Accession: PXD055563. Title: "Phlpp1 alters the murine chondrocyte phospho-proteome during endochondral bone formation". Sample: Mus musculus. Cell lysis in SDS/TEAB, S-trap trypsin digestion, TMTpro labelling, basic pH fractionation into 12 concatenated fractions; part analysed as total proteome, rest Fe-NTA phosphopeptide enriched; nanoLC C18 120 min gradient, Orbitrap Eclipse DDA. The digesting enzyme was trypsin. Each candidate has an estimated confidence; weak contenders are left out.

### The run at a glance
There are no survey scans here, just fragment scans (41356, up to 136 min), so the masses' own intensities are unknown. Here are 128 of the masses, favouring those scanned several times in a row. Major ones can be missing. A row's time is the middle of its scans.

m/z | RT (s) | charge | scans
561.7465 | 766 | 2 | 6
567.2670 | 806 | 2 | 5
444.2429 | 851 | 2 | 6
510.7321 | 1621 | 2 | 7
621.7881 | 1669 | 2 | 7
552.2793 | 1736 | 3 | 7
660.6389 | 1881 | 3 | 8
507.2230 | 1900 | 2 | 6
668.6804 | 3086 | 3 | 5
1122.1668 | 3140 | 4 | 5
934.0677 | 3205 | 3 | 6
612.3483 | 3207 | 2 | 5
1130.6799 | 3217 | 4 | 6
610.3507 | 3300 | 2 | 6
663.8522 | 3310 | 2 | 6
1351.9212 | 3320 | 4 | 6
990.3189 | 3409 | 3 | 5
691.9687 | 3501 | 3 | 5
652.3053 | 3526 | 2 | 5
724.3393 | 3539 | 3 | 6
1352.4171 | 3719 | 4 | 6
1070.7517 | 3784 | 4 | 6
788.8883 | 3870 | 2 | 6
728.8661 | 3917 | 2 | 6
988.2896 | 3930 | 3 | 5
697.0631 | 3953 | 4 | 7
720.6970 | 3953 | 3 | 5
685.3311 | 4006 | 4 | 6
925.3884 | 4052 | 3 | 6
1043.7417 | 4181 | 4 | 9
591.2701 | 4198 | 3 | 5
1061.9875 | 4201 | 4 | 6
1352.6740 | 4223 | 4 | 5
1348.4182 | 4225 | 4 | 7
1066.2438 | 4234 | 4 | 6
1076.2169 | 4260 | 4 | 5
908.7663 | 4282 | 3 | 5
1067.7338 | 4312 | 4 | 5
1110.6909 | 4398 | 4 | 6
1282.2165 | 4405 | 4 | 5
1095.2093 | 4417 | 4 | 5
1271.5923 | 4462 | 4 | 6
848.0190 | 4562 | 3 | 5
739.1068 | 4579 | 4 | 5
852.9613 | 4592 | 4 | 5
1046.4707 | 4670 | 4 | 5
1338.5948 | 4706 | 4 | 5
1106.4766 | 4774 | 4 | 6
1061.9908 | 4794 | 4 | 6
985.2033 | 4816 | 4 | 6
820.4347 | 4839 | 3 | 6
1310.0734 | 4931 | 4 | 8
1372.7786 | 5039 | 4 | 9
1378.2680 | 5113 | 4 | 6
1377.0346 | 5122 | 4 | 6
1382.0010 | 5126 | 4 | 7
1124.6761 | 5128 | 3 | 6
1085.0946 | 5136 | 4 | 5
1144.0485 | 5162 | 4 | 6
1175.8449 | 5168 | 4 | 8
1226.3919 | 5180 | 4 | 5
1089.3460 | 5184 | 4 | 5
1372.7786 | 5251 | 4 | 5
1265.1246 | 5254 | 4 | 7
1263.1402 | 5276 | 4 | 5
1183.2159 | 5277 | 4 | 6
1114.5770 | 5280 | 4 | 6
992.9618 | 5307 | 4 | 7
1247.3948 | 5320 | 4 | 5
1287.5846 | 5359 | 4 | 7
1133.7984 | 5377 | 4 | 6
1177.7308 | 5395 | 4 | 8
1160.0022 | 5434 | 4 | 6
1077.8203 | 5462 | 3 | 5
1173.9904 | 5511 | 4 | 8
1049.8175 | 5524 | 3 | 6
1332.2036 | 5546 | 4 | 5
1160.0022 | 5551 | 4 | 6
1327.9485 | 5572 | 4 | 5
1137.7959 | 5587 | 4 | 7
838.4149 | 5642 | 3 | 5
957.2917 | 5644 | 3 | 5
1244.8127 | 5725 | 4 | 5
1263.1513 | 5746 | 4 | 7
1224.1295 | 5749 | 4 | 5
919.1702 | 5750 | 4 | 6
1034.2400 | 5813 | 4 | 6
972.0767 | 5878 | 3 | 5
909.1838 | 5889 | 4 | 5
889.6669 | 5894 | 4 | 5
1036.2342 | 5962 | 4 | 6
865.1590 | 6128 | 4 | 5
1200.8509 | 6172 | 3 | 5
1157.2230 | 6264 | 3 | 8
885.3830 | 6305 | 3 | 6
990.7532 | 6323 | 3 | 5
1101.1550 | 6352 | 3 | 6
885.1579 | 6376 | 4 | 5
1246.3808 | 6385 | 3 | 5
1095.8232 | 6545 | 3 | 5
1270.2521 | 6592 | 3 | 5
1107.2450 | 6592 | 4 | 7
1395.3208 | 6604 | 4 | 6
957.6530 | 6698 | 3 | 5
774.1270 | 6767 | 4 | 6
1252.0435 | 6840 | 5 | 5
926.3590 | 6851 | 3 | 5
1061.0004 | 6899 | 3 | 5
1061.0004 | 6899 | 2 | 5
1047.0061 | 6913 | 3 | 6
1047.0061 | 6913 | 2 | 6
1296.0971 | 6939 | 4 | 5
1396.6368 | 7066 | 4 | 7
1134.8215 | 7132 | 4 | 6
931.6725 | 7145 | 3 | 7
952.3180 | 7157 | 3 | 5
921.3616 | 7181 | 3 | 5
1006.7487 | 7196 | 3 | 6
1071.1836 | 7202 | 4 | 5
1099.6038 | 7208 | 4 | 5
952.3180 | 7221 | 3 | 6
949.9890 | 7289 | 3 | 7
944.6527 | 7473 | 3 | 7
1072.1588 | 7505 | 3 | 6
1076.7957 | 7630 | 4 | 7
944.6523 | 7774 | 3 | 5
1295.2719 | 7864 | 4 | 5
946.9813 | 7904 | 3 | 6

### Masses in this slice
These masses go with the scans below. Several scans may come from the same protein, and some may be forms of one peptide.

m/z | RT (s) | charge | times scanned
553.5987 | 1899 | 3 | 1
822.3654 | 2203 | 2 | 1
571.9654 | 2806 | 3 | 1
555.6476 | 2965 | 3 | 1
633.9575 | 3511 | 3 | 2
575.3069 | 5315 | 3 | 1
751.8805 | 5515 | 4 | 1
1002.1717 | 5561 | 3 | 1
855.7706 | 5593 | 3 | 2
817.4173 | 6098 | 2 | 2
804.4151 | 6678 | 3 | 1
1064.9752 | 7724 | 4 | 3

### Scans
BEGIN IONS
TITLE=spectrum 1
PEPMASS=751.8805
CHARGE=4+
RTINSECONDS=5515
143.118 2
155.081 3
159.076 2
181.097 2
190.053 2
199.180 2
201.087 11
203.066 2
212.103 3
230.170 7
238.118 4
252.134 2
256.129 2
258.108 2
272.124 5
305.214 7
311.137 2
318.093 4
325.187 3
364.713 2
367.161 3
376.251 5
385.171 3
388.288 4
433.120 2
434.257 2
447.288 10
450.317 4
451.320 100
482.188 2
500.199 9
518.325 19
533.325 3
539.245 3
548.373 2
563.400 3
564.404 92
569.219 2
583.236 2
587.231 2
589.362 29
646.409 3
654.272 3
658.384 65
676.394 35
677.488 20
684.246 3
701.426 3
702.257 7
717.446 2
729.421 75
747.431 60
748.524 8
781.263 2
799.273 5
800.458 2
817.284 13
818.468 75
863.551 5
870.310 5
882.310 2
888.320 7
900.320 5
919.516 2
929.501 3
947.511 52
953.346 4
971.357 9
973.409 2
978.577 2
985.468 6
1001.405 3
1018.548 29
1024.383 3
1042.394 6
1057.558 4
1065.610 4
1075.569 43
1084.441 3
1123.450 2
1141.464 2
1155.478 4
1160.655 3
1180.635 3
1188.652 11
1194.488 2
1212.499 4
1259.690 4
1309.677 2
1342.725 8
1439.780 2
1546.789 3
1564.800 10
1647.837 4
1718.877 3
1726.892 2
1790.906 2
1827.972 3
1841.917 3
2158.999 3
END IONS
Peak labels: 451.320 y1 | 564.404 y2 | 677.488 y3 | 748.524 y4 | 863.551 y5 | 978.577 y6 | 1065.610 y7 | 1180.635 y8 | 1309.677 y9 | 1564.800 y12 | 376.251 b1 | 447.288 b2 | 518.325 b3 | 589.362 b4 | 676.394 b5 | 747.431 b6 | 818.468 b7 | 947.511 b8 | 1018.548 b9 | 1075.569 b10 | 1188.652 b11 | 1259.690 b12 | 1546.789 y12-H2O | 1647.837 y13-H3PO4 | 1718.877 y14-H3PO4 | 985.468 y16-NH3^2 | 658.384 b5-H2O | 729.421 b6-H2O | 800.458 b7-H2O | 929.501 b8-H2O | 1057.558 b10-H2O | 1342.725 b13-H3PO4 | 1439.780 b14-H3PO4 | 1726.892 b17-H3PO4 | 1841.917 b18-H3PO4 | 2158.999 b21-H3PO4 | 919.516 a8 | 1160.655 a11 | 155.081 internal PG | 159.076 internal AS | 201.087 internal AE | 203.066 internal DS | 238.118 internal PGT-H2O | 256.129 internal PGT | 258.108 internal EAG | 272.124 internal AAE | 318.093 internal DSD | 385.171 internal PGTE | 433.120 internal DSDD | 500.199 internal PGTED | 587.231 internal PGTEDS | 305.214 tag ion
Suggested sequence: [+304.2071]-AAAASAAEAGIAT[+79.9663]PGTEDSDDALLK[+304.2071], 98%
From: 26S proteasome non-ATPase regulatory subunit 4 (Psmd4, O35226)

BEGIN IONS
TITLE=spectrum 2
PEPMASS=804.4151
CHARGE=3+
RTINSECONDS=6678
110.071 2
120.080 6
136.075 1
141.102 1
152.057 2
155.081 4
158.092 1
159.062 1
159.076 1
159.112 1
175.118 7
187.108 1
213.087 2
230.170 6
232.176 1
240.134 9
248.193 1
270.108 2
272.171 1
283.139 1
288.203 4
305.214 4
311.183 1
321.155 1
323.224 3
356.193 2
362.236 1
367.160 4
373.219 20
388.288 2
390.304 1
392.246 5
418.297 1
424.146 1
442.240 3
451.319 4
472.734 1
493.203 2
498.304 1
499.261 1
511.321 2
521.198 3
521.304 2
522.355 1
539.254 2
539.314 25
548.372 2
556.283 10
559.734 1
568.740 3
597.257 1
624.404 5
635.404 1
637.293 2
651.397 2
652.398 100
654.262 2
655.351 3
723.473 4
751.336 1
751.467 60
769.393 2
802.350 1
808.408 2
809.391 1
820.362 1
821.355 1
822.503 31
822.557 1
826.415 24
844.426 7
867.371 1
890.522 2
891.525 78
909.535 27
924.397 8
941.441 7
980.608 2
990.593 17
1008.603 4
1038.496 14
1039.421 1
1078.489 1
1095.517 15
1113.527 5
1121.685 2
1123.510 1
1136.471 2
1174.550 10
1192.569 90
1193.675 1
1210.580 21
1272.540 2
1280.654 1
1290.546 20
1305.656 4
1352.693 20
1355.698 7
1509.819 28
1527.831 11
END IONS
Peak labels: 175.118 y1 | 373.219 y3 | 654.262 y5 | 867.371 y7 | 924.397 y8 | 1039.421 y9 | 1136.471 y10 | 568.740 y10^2 | 1290.546 y12 | 392.246 b1 | 539.314 b2 | 652.398 b3 | 751.467 b4 | 822.503 b5 | 909.535 b6 | 1008.603 b7 | 1121.685 b8 | 158.092 y1-NH3 | 356.193 y3-NH3 | 442.240 y4-H3PO4 | 556.283 y5-H3PO4 | 655.351 y6-H3PO4 | 769.393 y7-H3PO4 | 826.415 y8-H3PO4 | 941.441 y9-H3PO4 | 1038.496 y10-H3PO4 | 559.734 y10-H2O^2 | 1095.517 y11-H3PO4 | 1192.569 y12-H3PO4 | 1272.540 y12-H2O | 1305.656 y13-H3PO4 | 521.304 b2-H2O | 891.525 b6-H2O | 990.593 b7-H2O | 511.321 a2 | 624.404 a3 | 723.473 a4 | 980.608 a7 | 155.081 internal PG | 159.076 internal AS | 159.112 internal SV-CO | 187.108 internal SV | 213.087 internal PD | 270.108 internal GPD | 367.160 internal PGPD | 120.080 imm(F) | 305.214 tag ion
Suggested sequence: [+304.2071]-SFLVASVLPGPDGNVNS[+79.9663]PTR, 99%
From: Pogo transposable element with ZNF domain (Pogz, Q8BZH4)

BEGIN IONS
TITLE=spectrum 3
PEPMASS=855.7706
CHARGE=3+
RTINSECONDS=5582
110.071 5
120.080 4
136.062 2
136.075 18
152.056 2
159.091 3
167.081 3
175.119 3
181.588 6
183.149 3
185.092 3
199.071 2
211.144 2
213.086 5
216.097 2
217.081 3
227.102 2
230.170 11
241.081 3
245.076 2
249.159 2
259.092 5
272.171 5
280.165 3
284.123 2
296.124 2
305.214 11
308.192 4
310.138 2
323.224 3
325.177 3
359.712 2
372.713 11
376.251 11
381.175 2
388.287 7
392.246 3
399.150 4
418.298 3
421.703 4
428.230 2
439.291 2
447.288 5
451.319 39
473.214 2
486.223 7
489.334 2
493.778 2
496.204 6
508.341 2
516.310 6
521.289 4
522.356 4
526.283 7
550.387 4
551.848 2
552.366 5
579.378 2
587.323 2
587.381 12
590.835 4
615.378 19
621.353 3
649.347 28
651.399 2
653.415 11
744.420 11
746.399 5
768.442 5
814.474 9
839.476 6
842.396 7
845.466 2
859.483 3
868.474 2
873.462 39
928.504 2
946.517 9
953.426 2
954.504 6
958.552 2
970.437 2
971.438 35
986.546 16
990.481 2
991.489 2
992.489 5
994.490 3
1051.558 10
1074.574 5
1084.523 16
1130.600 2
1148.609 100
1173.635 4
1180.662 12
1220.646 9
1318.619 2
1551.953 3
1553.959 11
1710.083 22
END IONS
Peak labels: 451.319 y1 | 552.366 y2 | 653.415 y3 | 768.442 y4 | 839.476 y5 | 954.504 y6 | 1051.558 y7 | 526.283 y7^2 | 1148.609 y8 | 376.251 b1 | 971.438 b6 | 1084.523 b7 | 1318.619 b9 | 1130.600 y8-H2O | 953.426 b6-H2O | 284.123 internal PDA | 310.138 internal PPD | 381.175 internal PPDA | 399.150 internal PDAD | 496.204 internal PPDAD | 136.075 imm(Y) | 305.214 tag ion
Suggested sequence: [+304.2071]-AC[+47.9847]SVEELYAVPPDADTTK[+304.2071], 85%; or anything else, 15%
From: Inactive tyrosine-protein kinase PEAK1 (Peak1, Q69Z38)

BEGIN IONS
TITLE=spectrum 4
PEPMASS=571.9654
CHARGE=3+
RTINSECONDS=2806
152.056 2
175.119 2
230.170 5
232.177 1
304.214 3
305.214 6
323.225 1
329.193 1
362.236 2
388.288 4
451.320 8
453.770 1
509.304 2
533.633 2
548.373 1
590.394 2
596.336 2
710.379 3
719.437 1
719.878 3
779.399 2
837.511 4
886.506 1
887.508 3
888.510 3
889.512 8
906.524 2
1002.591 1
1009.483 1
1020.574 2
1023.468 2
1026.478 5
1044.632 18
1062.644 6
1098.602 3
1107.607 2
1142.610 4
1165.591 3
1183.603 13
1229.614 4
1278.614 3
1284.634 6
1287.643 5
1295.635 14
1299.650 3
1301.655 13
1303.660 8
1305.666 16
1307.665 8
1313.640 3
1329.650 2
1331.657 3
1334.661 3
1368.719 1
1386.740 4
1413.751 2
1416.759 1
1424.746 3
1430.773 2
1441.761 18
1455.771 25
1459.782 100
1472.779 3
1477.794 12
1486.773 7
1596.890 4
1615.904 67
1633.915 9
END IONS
Peak labels: 451.320 y1 | 304.214 y2^2 | 837.511 y4 | 362.236 b1 | 509.304 b2 | 596.336 b3 | 710.379 b4 | 590.394 y2-NH3 | 719.437 y3-NH3 | 906.524 y5-H3PO4 | 453.770 y5-H3PO4^2 | 1020.574 y6-H3PO4 | 1107.607 y7-H3PO4 | 779.399 b5-H3PO4 | 1009.483 b7-H3PO4 | 1165.591 b8-H3PO4 | 305.214 tag ion
Suggested sequence: [+304.2071]-GFSNS[+79.9663]TERK[+304.2071], 90%
From: Inactive tyrosine-protein kinase PEAK1 (Peak1, Q69Z38)

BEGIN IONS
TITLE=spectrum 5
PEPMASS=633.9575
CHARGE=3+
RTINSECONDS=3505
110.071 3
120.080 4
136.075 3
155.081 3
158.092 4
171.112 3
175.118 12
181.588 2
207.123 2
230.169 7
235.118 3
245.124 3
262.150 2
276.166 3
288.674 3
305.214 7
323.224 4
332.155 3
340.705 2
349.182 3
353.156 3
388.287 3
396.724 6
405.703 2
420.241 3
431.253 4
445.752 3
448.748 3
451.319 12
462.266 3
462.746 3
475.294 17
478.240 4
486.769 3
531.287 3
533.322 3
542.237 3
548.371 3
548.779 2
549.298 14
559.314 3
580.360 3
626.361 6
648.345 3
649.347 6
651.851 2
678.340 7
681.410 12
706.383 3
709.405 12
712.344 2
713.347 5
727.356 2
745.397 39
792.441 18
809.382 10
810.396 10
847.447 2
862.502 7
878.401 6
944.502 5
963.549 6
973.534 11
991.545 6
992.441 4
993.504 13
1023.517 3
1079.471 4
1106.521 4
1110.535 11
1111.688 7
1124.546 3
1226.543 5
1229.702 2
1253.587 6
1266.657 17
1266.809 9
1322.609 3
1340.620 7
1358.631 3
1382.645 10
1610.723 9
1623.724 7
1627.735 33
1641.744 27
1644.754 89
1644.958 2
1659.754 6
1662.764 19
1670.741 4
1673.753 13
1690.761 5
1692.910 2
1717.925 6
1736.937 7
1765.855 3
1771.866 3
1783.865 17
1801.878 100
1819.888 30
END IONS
Peak labels: 175.118 y1 | 262.150 y2 | 349.182 y3 | 462.266 y4 | 549.298 y5 | 678.340 y6 | 809.382 y7 | 420.241 b1 | 288.674 b2^2 | 462.746 b5^2 | 158.092 y1-NH3 | 245.124 y2-NH3 | 332.155 y3-NH3 | 531.287 y5-H2O | 878.401 y8-H3PO4 | 992.441 y9-H3PO4 | 1079.471 y10-H3PO4 | 1226.543 y11-H3PO4 | 1382.645 y12-H3PO4 | 559.314 b2-NH3 | 706.383 b3-NH3 | 993.504 b6-H3PO4 | 1124.546 b7-H3PO4 | 1253.587 b8-H3PO4 | 1340.620 b9-H3PO4 | 727.356 b10-H3PO4^2 | 120.080 imm(F) | 305.214 tag ion
Suggested sequence: [+304.2071]-DRFSNS[+79.9663]MESLSSR, 95%
From: Inactive tyrosine-protein kinase PEAK1 (Peak1, Q69Z38)

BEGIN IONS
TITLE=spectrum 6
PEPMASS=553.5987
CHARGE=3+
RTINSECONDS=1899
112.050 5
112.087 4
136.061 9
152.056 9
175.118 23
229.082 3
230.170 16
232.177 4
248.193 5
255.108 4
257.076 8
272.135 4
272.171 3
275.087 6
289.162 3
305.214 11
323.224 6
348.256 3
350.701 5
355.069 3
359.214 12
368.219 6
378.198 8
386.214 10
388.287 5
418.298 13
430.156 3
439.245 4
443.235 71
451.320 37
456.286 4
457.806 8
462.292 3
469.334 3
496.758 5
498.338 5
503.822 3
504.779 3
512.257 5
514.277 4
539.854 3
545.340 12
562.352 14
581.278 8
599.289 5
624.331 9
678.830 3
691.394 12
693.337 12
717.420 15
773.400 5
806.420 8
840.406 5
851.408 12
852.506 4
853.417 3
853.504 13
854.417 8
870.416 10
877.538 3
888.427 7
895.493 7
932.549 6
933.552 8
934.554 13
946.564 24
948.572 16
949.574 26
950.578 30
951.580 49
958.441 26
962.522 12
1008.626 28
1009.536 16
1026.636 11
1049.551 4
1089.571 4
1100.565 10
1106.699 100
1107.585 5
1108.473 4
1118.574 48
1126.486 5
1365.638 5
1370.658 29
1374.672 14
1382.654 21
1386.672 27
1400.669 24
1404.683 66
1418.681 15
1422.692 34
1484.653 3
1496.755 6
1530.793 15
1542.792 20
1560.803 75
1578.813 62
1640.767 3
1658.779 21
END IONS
Peak labels: 175.118 y1 | 289.162 y2 | 443.235 y4 | 418.298 b1 | 562.352 b3 | 691.394 b4 | 806.420 b5 | 962.522 b6 | 1049.551 b7 | 272.135 y2-NH3 | 512.257 y5-H3PO4 | 599.289 y6-H3PO4 | 378.198 y7-H3PO4^2 | 870.416 y8-H3PO4 | 1118.574 b8-H3PO4 | 1658.779 precursor | 112.087 imm(R-NH3) | 305.214 tag ion
Suggested sequence: [+304.2071]-ISGEDRSS[+79.9663]PGNR, 98%
From: GA-binding protein alpha chain (Gabpa, Q00422)

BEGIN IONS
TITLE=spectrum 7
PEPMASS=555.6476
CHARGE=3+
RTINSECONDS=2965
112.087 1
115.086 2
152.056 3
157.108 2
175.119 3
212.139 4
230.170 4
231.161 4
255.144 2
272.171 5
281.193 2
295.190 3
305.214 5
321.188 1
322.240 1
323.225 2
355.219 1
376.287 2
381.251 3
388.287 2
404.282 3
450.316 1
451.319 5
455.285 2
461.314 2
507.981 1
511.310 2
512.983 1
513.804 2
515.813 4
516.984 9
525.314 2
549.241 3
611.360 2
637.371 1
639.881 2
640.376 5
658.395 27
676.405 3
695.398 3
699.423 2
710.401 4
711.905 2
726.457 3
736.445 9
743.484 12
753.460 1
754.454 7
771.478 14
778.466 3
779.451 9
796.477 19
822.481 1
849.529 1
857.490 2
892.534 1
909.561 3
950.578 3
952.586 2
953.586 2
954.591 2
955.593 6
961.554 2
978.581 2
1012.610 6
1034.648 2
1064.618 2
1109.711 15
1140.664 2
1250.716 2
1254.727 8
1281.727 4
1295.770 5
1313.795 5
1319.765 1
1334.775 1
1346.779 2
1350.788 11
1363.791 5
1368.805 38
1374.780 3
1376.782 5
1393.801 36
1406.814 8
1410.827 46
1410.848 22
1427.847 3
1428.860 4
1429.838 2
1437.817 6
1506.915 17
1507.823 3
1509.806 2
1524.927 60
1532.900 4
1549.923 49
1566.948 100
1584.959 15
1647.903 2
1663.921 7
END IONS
Peak labels: 175.119 y1 | 272.171 y2 | 699.423 y6 | 796.477 y7 | 909.561 y8 | 455.285 y8^2 | 461.314 b1 | 231.161 b1^2 | 295.190 b2^2 | 157.108 y1-H2O | 255.144 y2-NH3 | 611.360 y5-NH3 | 778.466 y7-H2O | 779.451 y7-NH3 | 892.534 y8-NH3 | 978.581 y9-H3PO4 | 658.395 b3-H3PO4 | 771.478 b4-H3PO4 | 513.804 b7-H3PO4^2 | 112.087 imm(R-NH3) | 305.214 tag ion
Suggested sequence: [+304.2071]-RQS[+79.9663]LPASIRPR, 90%
From: MAP7 domain-containing protein 1 (Map7d1, A2AJI0)

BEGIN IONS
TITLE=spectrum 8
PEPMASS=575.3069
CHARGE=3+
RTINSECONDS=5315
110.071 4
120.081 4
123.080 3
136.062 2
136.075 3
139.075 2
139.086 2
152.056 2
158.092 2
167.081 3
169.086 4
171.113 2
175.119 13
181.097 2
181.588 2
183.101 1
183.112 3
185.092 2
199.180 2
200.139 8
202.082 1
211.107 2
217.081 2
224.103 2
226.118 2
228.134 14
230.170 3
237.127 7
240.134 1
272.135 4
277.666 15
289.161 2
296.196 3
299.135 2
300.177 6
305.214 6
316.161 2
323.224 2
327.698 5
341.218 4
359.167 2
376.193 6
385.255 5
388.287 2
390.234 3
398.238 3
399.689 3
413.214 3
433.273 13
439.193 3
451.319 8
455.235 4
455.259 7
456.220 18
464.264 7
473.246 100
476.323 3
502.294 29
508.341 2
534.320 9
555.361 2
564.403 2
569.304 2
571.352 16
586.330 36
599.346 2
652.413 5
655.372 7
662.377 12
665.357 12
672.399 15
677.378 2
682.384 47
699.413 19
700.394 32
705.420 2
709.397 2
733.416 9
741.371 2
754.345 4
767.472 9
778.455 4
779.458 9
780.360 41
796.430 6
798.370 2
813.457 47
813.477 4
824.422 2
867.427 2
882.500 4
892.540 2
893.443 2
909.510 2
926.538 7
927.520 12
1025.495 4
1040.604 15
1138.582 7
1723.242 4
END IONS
Peak labels: 175.119 y1 | 289.161 y2 | 376.193 y3 | 473.246 y4 | 237.127 y4^2 | 586.330 y5 | 699.413 y6 | 813.457 y7 | 926.538 y8 | 433.273 b1 | 798.370 b4 | 1025.495 b6 | 1138.582 b7 | 158.092 y1-NH3 | 272.135 y2-NH3 | 359.167 y3-NH3 | 455.235 y4-H2O | 456.220 y4-NH3 | 682.384 y6-NH3 | 796.430 y7-NH3 | 909.510 y8-NH3 | 455.259 y8-NH3^2 | 502.294 b2-H3PO4 | 599.346 b3-H3PO4 | 700.394 b4-H3PO4 | 780.360 b4-H2O | 813.477 b5-H3PO4 | 893.443 b5-H2O | 927.520 b6-H3PO4 | 1040.604 b7-H3PO4 | 569.304 precursor-H2O^3 | 167.081 internal PS-H2O | 185.092 internal PS | 200.139 internal LN-CO | 202.082 internal SN | 228.134 internal LN | 299.135 internal PSN | 341.218 internal LNL | 305.214 tag ion
Suggested sequence: [+304.2071]-QS[+79.9663]PTLNLLPSNR, 99%
From: Ubinuclein-2 (Ubn2, Q80WC1)

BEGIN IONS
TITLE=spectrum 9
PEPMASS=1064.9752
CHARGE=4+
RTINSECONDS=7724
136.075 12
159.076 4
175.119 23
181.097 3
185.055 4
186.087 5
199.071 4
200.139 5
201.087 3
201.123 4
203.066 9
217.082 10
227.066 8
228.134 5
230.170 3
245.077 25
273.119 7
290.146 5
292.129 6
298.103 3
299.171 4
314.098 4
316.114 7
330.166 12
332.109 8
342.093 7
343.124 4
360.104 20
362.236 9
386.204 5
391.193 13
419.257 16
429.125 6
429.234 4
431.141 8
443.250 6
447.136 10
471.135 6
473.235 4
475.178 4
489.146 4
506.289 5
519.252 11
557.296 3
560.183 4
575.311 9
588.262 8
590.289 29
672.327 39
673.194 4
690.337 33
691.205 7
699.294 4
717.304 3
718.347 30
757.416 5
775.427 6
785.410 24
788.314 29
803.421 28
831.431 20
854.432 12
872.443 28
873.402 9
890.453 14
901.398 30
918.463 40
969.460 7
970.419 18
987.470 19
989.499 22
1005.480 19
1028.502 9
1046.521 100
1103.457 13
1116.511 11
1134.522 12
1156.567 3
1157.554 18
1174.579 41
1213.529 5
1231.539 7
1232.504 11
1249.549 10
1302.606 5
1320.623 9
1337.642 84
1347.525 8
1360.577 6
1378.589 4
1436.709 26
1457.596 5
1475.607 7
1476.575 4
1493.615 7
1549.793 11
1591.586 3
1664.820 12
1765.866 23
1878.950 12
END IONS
Peak labels: 175.119 y1 | 290.146 y2 | 391.193 y3 | 519.252 y4 | 590.289 y5 | 718.347 y6 | 831.431 y7 | 918.463 y8 | 989.499 y9 | 1046.521 y10 | 1174.579 y11 | 1337.642 y12 | 1436.709 y13 | 1549.793 y14 | 1664.820 y15 | 1765.866 y16 | 1878.950 y17 | 362.236 b1 | 419.257 b2 | 506.289 b3 | 788.314 b5 | 901.398 b6 | 1103.457 b8 | 1232.504 b9 | 1347.525 b10 | 1476.575 b11 | 1591.586 b12 | 273.119 y2-NH3 | 1028.502 y10-H2O | 1156.567 y11-H2O | 1157.554 y11-NH3 | 1320.623 y12-NH3 | 575.311 b4-H3PO4 | 690.337 b5-H3PO4 | 803.421 b6-H3PO4 | 890.453 b7-H3PO4 | 970.419 b7-H2O | 1005.480 b8-H3PO4 | 1134.522 b9-H3PO4 | 1249.549 b10-H3PO4 | 1378.589 b11-H3PO4 | 1493.615 b12-H3PO4 | 873.402 a6 | 159.076 internal SA | 185.055 internal SD-H2O | 186.087 internal AN | 199.071 internal TD-H2O | 200.139 internal NI-CO | 201.087 internal AE | 201.123 internal LS | 203.066 internal SD | 217.082 internal TD | 227.066 internal DE-H2O | 228.134 internal NI | 245.077 internal DE | 292.129 internal YQ | 298.103 internal EDA-H2O | 299.171 internal ANI | 314.098 internal SDE-H2O | 316.114 internal EDA | 330.166 internal ITD | 332.109 internal SDE | 342.093 internal DED-H2O | 360.104 internal DED | 386.204 internal SANI | 429.234 internal TDLV | 431.141 internal DEDA | 443.250 internal IITD | 447.136 internal SDED | 489.146 internal DEDE | 136.075 imm(Y)
Suggested sequence: [+304.2071]-GGSS[+79.9663]DLSDEDEDAEDSSANIITDLVYQGASLQAQTDR, 95%
From: Neurogenic locus notch homolog protein 2 (Notch2, O35516)

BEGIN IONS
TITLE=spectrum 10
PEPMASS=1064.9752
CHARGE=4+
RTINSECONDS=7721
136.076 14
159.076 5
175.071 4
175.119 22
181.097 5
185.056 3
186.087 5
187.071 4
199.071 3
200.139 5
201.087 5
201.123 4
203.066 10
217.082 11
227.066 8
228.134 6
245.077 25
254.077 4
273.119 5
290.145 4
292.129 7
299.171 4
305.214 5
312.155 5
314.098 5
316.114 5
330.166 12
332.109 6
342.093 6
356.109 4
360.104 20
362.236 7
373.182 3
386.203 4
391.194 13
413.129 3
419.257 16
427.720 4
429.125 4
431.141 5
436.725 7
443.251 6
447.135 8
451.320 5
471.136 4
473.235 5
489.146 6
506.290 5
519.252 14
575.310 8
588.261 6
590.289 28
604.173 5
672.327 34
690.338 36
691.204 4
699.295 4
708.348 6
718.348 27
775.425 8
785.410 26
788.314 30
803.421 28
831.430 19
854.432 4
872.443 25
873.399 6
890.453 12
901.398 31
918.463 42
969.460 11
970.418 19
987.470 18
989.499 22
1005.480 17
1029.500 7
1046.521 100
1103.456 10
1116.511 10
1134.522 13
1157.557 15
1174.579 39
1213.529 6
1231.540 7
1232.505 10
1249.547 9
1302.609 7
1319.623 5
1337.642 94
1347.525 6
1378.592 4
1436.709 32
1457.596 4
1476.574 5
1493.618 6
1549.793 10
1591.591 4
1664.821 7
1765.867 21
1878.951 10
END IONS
Same precursor as scan 9 and at about the same time. Shared peaks include scan 9's y10, y11, y12, y13, y14, y15, y16 and y17.
Peak labels: 175.119 y1 | 290.145 y2 | 391.194 y3 | 519.252 y4 | 590.289 y5 | 718.348 y6 | 831.430 y7 | 918.463 y8 | 989.499 y9 | 1046.521 y10 | 1174.579 y11 | 1337.642 y12 | 1436.709 y13 | 1549.793 y14 | 1664.821 y15 | 1765.867 y16 | 1878.951 y17 | 362.236 b1 | 419.257 b2 | 506.290 b3 | 788.314 b5 | 901.398 b6 | 1103.456 b8 | 1232.505 b9 | 1347.525 b10 | 1476.574 b11 | 1591.591 b12 | 273.119 y2-NH3 | 373.182 y3-H2O | 1029.500 y10-NH3 | 1157.557 y11-NH3 | 1319.623 y12-H2O | 575.310 b4-H3PO4 | 690.338 b5-H3PO4 | 803.421 b6-H3PO4 | 890.453 b7-H3PO4 | 970.418 b7-H2O | 1005.480 b8-H3PO4 | 1134.522 b9-H3PO4 | 1249.547 b10-H3PO4 | 1378.592 b11-H3PO4 | 1493.618 b12-H3PO4 | 873.399 a6 | 159.076 internal SA | 175.071 internal SS | 185.056 internal SD-H2O | 186.087 internal AN | 187.071 internal DA | 199.071 internal TD-H2O | 200.139 internal NI-CO | 201.087 internal AE | 201.123 internal LS | 203.066 internal SD | 217.082 internal TD | 227.066 internal DE-H2O | 228.134 internal NI | 245.077 internal DE | 292.129 internal YQ | 299.171 internal ANI | 312.155 internal ITD-H2O | 314.098 internal SDE-H2O | 316.114 internal EDA | 330.166 internal ITD | 332.109 internal SDE | 342.093 internal DED-H2O | 360.104 internal DED | 386.203 internal SANI | 431.141 internal DEDA | 443.251 internal IITD | 447.135 internal SDED | 489.146 internal DEDE | 136.076 imm(Y) | 305.214 tag ion
Suggested sequence: [+304.2071]-GGSS[+79.9663]DLSDEDEDAEDSSANIITDLVYQGASLQAQTDR, 95%
From: Neurogenic locus notch homolog protein 2 (Notch2, O35516)

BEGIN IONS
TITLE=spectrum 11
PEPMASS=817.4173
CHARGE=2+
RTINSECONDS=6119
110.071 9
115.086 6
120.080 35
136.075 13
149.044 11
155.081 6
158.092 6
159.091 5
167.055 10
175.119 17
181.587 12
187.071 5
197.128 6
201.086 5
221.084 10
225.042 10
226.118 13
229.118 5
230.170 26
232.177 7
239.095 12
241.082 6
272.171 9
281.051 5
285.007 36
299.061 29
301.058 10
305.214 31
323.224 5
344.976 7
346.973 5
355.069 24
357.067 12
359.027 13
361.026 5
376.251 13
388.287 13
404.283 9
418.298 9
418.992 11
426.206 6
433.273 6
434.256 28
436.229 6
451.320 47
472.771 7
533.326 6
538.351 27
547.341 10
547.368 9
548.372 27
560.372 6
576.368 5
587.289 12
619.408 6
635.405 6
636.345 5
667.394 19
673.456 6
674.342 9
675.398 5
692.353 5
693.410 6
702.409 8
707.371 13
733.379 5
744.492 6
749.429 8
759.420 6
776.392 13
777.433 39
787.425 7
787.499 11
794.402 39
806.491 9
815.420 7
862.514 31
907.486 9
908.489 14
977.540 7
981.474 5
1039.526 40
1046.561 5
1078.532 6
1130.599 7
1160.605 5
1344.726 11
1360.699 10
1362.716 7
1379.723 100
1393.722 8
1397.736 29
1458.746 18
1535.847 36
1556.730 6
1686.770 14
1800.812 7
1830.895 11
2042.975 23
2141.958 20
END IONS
Peak labels: 175.119 y1 | 436.229 y3 | 636.345 y5 | 749.429 y6 | 862.514 y7 | 977.540 y8 | 376.251 b1 | 158.092 y1-NH3 | 1046.561 y9-H3PO4 | 1160.605 y10-H3PO4 | 674.342 b4-H3PO4 | 787.425 b5-H3PO4 | 120.080 imm(F) | 305.214 tag ion
Suggested sequence: [+304.2071]-ANS[+79.9663]DIISLNFR, 90%
From: Protein FAM110B (Fam110b, Q8C739)

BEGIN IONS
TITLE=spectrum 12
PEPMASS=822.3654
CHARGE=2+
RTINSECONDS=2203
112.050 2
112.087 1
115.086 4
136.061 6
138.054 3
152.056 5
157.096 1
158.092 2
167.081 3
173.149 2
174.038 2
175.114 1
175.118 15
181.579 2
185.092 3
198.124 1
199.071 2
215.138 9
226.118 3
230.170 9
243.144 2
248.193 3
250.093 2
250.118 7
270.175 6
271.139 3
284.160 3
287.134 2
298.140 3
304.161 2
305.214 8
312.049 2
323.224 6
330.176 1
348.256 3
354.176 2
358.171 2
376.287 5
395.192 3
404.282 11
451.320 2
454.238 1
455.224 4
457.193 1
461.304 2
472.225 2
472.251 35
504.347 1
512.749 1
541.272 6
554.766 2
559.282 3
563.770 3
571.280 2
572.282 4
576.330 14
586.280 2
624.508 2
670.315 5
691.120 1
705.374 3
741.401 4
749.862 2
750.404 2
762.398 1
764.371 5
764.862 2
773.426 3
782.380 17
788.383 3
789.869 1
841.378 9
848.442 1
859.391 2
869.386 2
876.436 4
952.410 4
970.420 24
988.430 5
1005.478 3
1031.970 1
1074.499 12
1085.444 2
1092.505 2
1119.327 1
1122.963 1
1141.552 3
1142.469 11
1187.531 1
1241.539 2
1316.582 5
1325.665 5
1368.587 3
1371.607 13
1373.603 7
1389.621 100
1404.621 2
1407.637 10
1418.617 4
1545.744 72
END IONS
Peak labels: 175.118 y1 | 304.161 y2 | 472.251 y4 | 404.282 b1 | 461.304 b2 | 576.330 b3 | 705.374 b4 | 762.398 b5 | 876.436 b6 | 1005.478 b7 | 158.092 y1-NH3 | 287.134 y2-NH3 | 358.171 y3-NH3 | 454.238 y4-H2O | 455.224 y4-NH3 | 541.272 y5-H3PO4 | 670.315 y6-H3PO4 | 841.378 y8-H3PO4 | 970.420 y9-H3PO4 | 1085.444 y10-H3PO4 | 1142.469 y11-H3PO4 | 1074.499 b8-H3PO4 | 376.287 a1 | 848.442 a6 | 298.140 internal PAE | 112.087 imm(R-NH3) | 305.214 tag ion
Suggested sequence: [+304.2071]-VGDEGNES[+79.9663]PAER, 99%
From: F-box only protein 9 (Fbxo9, Q8BK06)

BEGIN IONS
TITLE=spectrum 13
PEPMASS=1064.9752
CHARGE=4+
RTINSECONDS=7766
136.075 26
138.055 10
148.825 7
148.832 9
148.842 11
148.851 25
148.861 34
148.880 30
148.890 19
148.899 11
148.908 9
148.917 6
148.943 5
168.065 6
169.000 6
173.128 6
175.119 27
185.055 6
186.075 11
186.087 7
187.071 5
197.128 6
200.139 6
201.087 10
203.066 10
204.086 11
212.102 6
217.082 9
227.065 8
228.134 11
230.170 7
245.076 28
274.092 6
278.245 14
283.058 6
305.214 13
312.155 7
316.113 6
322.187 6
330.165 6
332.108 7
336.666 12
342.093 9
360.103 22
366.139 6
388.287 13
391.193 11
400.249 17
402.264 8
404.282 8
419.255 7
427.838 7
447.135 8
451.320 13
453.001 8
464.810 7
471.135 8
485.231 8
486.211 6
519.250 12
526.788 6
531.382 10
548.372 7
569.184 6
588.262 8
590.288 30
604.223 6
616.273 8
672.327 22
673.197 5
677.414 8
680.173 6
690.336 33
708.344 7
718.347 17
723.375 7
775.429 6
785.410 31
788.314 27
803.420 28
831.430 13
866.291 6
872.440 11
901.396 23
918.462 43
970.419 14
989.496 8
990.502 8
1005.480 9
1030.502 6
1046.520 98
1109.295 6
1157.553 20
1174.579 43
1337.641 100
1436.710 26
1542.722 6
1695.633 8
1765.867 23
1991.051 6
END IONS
Peak labels: 175.119 y1 | 391.193 y3 | 519.250 y4 | 590.288 y5 | 718.347 y6 | 831.430 y7 | 918.462 y8 | 989.496 y9 | 1046.520 y10 | 1174.579 y11 | 1337.641 y12 | 1436.710 y13 | 1765.867 y16 | 419.255 b2 | 788.314 b5 | 901.396 b6 | 1157.553 y11-NH3 | 690.336 b5-H3PO4 | 803.420 b6-H3PO4 | 970.419 b7-H2O | 1005.480 b8-H3PO4 | 185.055 internal SD-H2O | 186.087 internal AN | 187.071 internal DA | 200.139 internal NI-CO | 201.087 internal AE | 203.066 internal SD | 217.082 internal TD | 227.065 internal DE-H2O | 228.134 internal NI | 245.076 internal DE | 312.155 internal ITD-H2O | 316.113 internal EDA | 330.165 internal ITD | 332.108 internal SDE | 342.093 internal DED-H2O | 360.103 internal DED | 447.135 internal SDED | 136.075 imm(Y) | 305.214 tag ion | 990.502 y9 M+1
Suggested sequence: [+304.2071]-GGS[+79.9663]SDLSDEDEDAEDSSANIITDLVYQGASLQAQTDR, 45%; or [+304.2071]-GGSS[+79.9663]DLSDEDEDAEDSSANIITDLVYQGASLQAQTDR, 45%
Too few site-determining ions to place the modification firmly.
From: Neurogenic locus notch homolog protein 2 (Notch2, O35516)

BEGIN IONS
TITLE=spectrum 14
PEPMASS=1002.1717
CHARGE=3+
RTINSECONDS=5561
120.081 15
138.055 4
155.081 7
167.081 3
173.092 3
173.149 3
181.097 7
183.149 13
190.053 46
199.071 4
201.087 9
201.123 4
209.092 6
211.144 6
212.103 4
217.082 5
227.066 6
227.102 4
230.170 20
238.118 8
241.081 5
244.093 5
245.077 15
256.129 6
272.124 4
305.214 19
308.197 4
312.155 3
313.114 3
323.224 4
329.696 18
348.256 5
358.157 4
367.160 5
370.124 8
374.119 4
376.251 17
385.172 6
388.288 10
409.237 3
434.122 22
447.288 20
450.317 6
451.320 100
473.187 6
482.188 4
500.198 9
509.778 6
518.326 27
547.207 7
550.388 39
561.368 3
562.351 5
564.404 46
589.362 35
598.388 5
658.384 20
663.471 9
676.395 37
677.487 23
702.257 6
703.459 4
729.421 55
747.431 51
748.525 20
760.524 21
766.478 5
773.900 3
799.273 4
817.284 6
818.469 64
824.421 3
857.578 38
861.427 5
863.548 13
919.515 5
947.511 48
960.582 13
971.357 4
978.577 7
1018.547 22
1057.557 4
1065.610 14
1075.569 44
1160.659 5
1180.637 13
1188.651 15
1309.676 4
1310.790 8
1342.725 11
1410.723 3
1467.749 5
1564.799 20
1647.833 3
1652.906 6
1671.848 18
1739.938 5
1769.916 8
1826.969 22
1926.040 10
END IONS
The same neutral mass as scan 1, at another charge. Recurring here: that scan's y3, y4, y5, y6, y7, y8, y9 and y12.
Peak labels: 451.320 y1 | 564.404 y2 | 677.487 y3 | 748.525 y4 | 863.548 y5 | 978.577 y6 | 1065.610 y7 | 1180.637 y8 | 1309.676 y9 | 1410.723 y10 | 1467.749 y11 | 1564.799 y12 | 376.251 b1 | 447.288 b2 | 518.326 b3 | 589.362 b4 | 676.395 b5 | 747.431 b6 | 818.469 b7 | 947.511 b8 | 1018.547 b9 | 1075.569 b10 | 1188.651 b11 | 773.900 y12-H2O^2 | 1647.833 y13-H3PO4 | 824.421 y13-H3PO4^2 | 658.384 b5-H2O | 729.421 b6-H2O | 1057.557 b10-H2O | 1342.725 b13-H3PO4 | 348.256 a1 | 561.368 a4 | 919.515 a8 | 1160.659 a11 | 155.081 internal PG | 173.092 internal AE-CO | 201.087 internal AE | 217.082 internal ED-CO | 227.066 internal ED-H2O | 238.118 internal PGT-H2O | 245.077 internal ED | 256.129 internal PGT | 272.124 internal AAE | 385.172 internal PGTE | 500.198 internal PGTED | 305.214 tag ion
Suggested sequence: [+304.2071]-AAAASAAEAGIAT[+79.9663]PGTEDSDDALLK[+304.2071], 99%
From: 26S proteasome non-ATPase regulatory subunit 4 (Psmd4, O35226)

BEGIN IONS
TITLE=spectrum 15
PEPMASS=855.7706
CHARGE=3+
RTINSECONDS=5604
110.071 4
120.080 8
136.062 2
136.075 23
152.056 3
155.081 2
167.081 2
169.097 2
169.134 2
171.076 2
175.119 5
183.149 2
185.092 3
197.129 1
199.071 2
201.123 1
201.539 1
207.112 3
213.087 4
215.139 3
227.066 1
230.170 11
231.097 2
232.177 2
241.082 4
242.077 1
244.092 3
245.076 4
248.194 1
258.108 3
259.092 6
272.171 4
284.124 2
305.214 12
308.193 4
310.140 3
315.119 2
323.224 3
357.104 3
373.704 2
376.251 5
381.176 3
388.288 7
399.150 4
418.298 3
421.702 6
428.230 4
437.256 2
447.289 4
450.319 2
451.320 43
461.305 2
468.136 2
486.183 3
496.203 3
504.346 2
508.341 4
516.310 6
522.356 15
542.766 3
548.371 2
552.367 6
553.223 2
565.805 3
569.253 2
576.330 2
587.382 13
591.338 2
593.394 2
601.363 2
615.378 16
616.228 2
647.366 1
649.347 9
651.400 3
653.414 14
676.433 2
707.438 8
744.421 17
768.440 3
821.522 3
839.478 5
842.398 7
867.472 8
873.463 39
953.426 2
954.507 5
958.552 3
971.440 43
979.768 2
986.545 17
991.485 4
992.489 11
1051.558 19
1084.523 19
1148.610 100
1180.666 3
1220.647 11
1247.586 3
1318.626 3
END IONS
Same precursor as scan 3 and at about the same time. The peaks in common include that scan's y1, y2, y3, y4, y5, y6, y7 and y8.
Peak labels: 451.320 y1 | 552.367 y2 | 653.414 y3 | 768.440 y4 | 839.478 y5 | 954.507 y6 | 1051.558 y7 | 1148.610 y8 | 376.251 b1 | 1084.523 b7 | 1247.586 b8 | 1318.626 b9 | 565.805 y8-H2O^2 | 953.426 b6-H2O | 169.134 internal VP-CO | 185.092 internal PD-CO | 197.129 internal VP | 213.087 internal PD | 231.097 internal EE-CO | 241.082 internal EE-H2O | 259.092 internal EE | 284.124 internal PDA | 310.140 internal PPD | 381.176 internal PPDA | 399.150 internal PDAD | 496.203 internal PPDAD | 136.075 imm(Y) | 305.214 tag ion
Suggested sequence: [+304.2071]-AC[+47.9847]SVEELYAVPPDADTTK[+304.2071], 85%; or anything else, 15%
From: Inactive tyrosine-protein kinase PEAK1 (Peak1, Q69Z38)

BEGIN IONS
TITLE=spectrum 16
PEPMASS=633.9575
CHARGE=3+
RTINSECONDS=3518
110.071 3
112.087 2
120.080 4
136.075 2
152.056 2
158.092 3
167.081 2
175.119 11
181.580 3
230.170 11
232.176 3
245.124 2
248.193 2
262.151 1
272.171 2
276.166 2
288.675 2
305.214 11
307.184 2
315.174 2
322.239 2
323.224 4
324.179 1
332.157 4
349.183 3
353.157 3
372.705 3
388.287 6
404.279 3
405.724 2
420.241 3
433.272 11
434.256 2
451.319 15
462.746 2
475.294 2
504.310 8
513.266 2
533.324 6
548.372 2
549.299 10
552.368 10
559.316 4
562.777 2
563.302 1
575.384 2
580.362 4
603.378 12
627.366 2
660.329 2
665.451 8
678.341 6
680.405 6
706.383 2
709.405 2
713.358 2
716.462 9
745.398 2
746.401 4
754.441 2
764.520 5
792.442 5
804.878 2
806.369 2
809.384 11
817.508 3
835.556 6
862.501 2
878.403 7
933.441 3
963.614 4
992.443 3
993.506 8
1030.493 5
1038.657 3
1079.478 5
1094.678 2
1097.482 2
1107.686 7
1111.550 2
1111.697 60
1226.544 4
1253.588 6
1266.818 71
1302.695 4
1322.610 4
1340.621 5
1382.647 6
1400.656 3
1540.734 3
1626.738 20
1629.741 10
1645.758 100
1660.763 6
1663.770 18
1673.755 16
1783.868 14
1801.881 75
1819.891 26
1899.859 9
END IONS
The same precursor as scan 5 and at about the same time. Recurring here: that scan's b2^2, b5^2, y1, y2, y3, y5, y6 and y7.
Peak labels: 175.119 y1 | 262.151 y2 | 349.183 y3 | 549.299 y5 | 678.341 y6 | 809.384 y7 | 420.241 b1 | 288.675 b2^2 | 405.724 b4^2 | 462.746 b5^2 | 158.092 y1-NH3 | 245.124 y2-NH3 | 332.157 y3-NH3 | 660.329 y6-H2O | 878.403 y8-H3PO4 | 992.443 y9-H3PO4 | 1079.478 y10-H3PO4 | 1226.544 y11-H3PO4 | 1382.647 y12-H3PO4 | 559.316 b2-NH3 | 706.383 b3-NH3 | 993.506 b6-H3PO4 | 562.777 b7-H3PO4^2 | 1253.588 b8-H3PO4 | 1340.621 b9-H3PO4 | 1540.734 b11-H3PO4 | 1899.859 precursor | 112.087 imm(R-NH3) | 120.080 imm(F) | 305.214 tag ion
Suggested sequence: [+304.2071]-DRFSNS[+79.9663]MESLSSR, 99%
From: Inactive tyrosine-protein kinase PEAK1 (Peak1, Q69Z38)

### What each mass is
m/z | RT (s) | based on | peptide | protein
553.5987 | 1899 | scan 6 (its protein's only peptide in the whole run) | [+304.2071]-ISGEDRSS[+79.9663]PGNR | Gabpa (rests on one peptide)
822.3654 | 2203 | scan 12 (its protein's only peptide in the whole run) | [+304.2071]-VGDEGNES[+79.9663]PAER | Fbxo9 (rests on one peptide)
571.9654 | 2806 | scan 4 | [+304.2071]-GFSNS[+79.9663]TERK[+304.2071] | Peak1
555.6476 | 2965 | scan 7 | [+304.2071]-RQS[+79.9663]LPASIRPR | Map7d1
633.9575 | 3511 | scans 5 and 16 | [+304.2071]-DRFSNS[+79.9663]MESLSSR | Peak1
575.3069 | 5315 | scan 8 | [+304.2071]-QS[+79.9663]PTLNLLPSNR | Ubn2
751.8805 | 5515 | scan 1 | [+304.2071]-AAAASAAEAGIAT[+79.9663]PGTEDSDDALLK[+304.2071] | Psmd4
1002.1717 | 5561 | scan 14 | [+304.2071]-AAAASAAEAGIAT[+79.9663]PGTEDSDDALLK[+304.2071] | Psmd4
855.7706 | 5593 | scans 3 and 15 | [+304.2071]-AC[+47.9847]SVEELYAVPPDADTTK[+304.2071] | Peak1
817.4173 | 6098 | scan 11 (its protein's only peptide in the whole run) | [+304.2071]-ANS[+79.9663]DIISLNFR | Fam110b (rests on one peptide)
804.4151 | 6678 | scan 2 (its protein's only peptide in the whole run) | [+304.2071]-SFLVASVLPGPDGNVNS[+79.9663]PTR | Pogz (rests on one peptide)
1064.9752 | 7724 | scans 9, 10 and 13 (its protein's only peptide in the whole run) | [+304.2071]-GGSS[+79.9663]DLSDEDEDAEDSSANIITDLVYQGASLQAQTDR | Notch2 (rests on one peptide)

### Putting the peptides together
- Scans 3, 4, 5, 15 and 16: 3 peptides of Inactive tyrosine-protein kinase PEAK1 (Peak1, Q69Z38). These scans cover residues 687-695, 789-806 and 1234-1246 of its 1735 residues.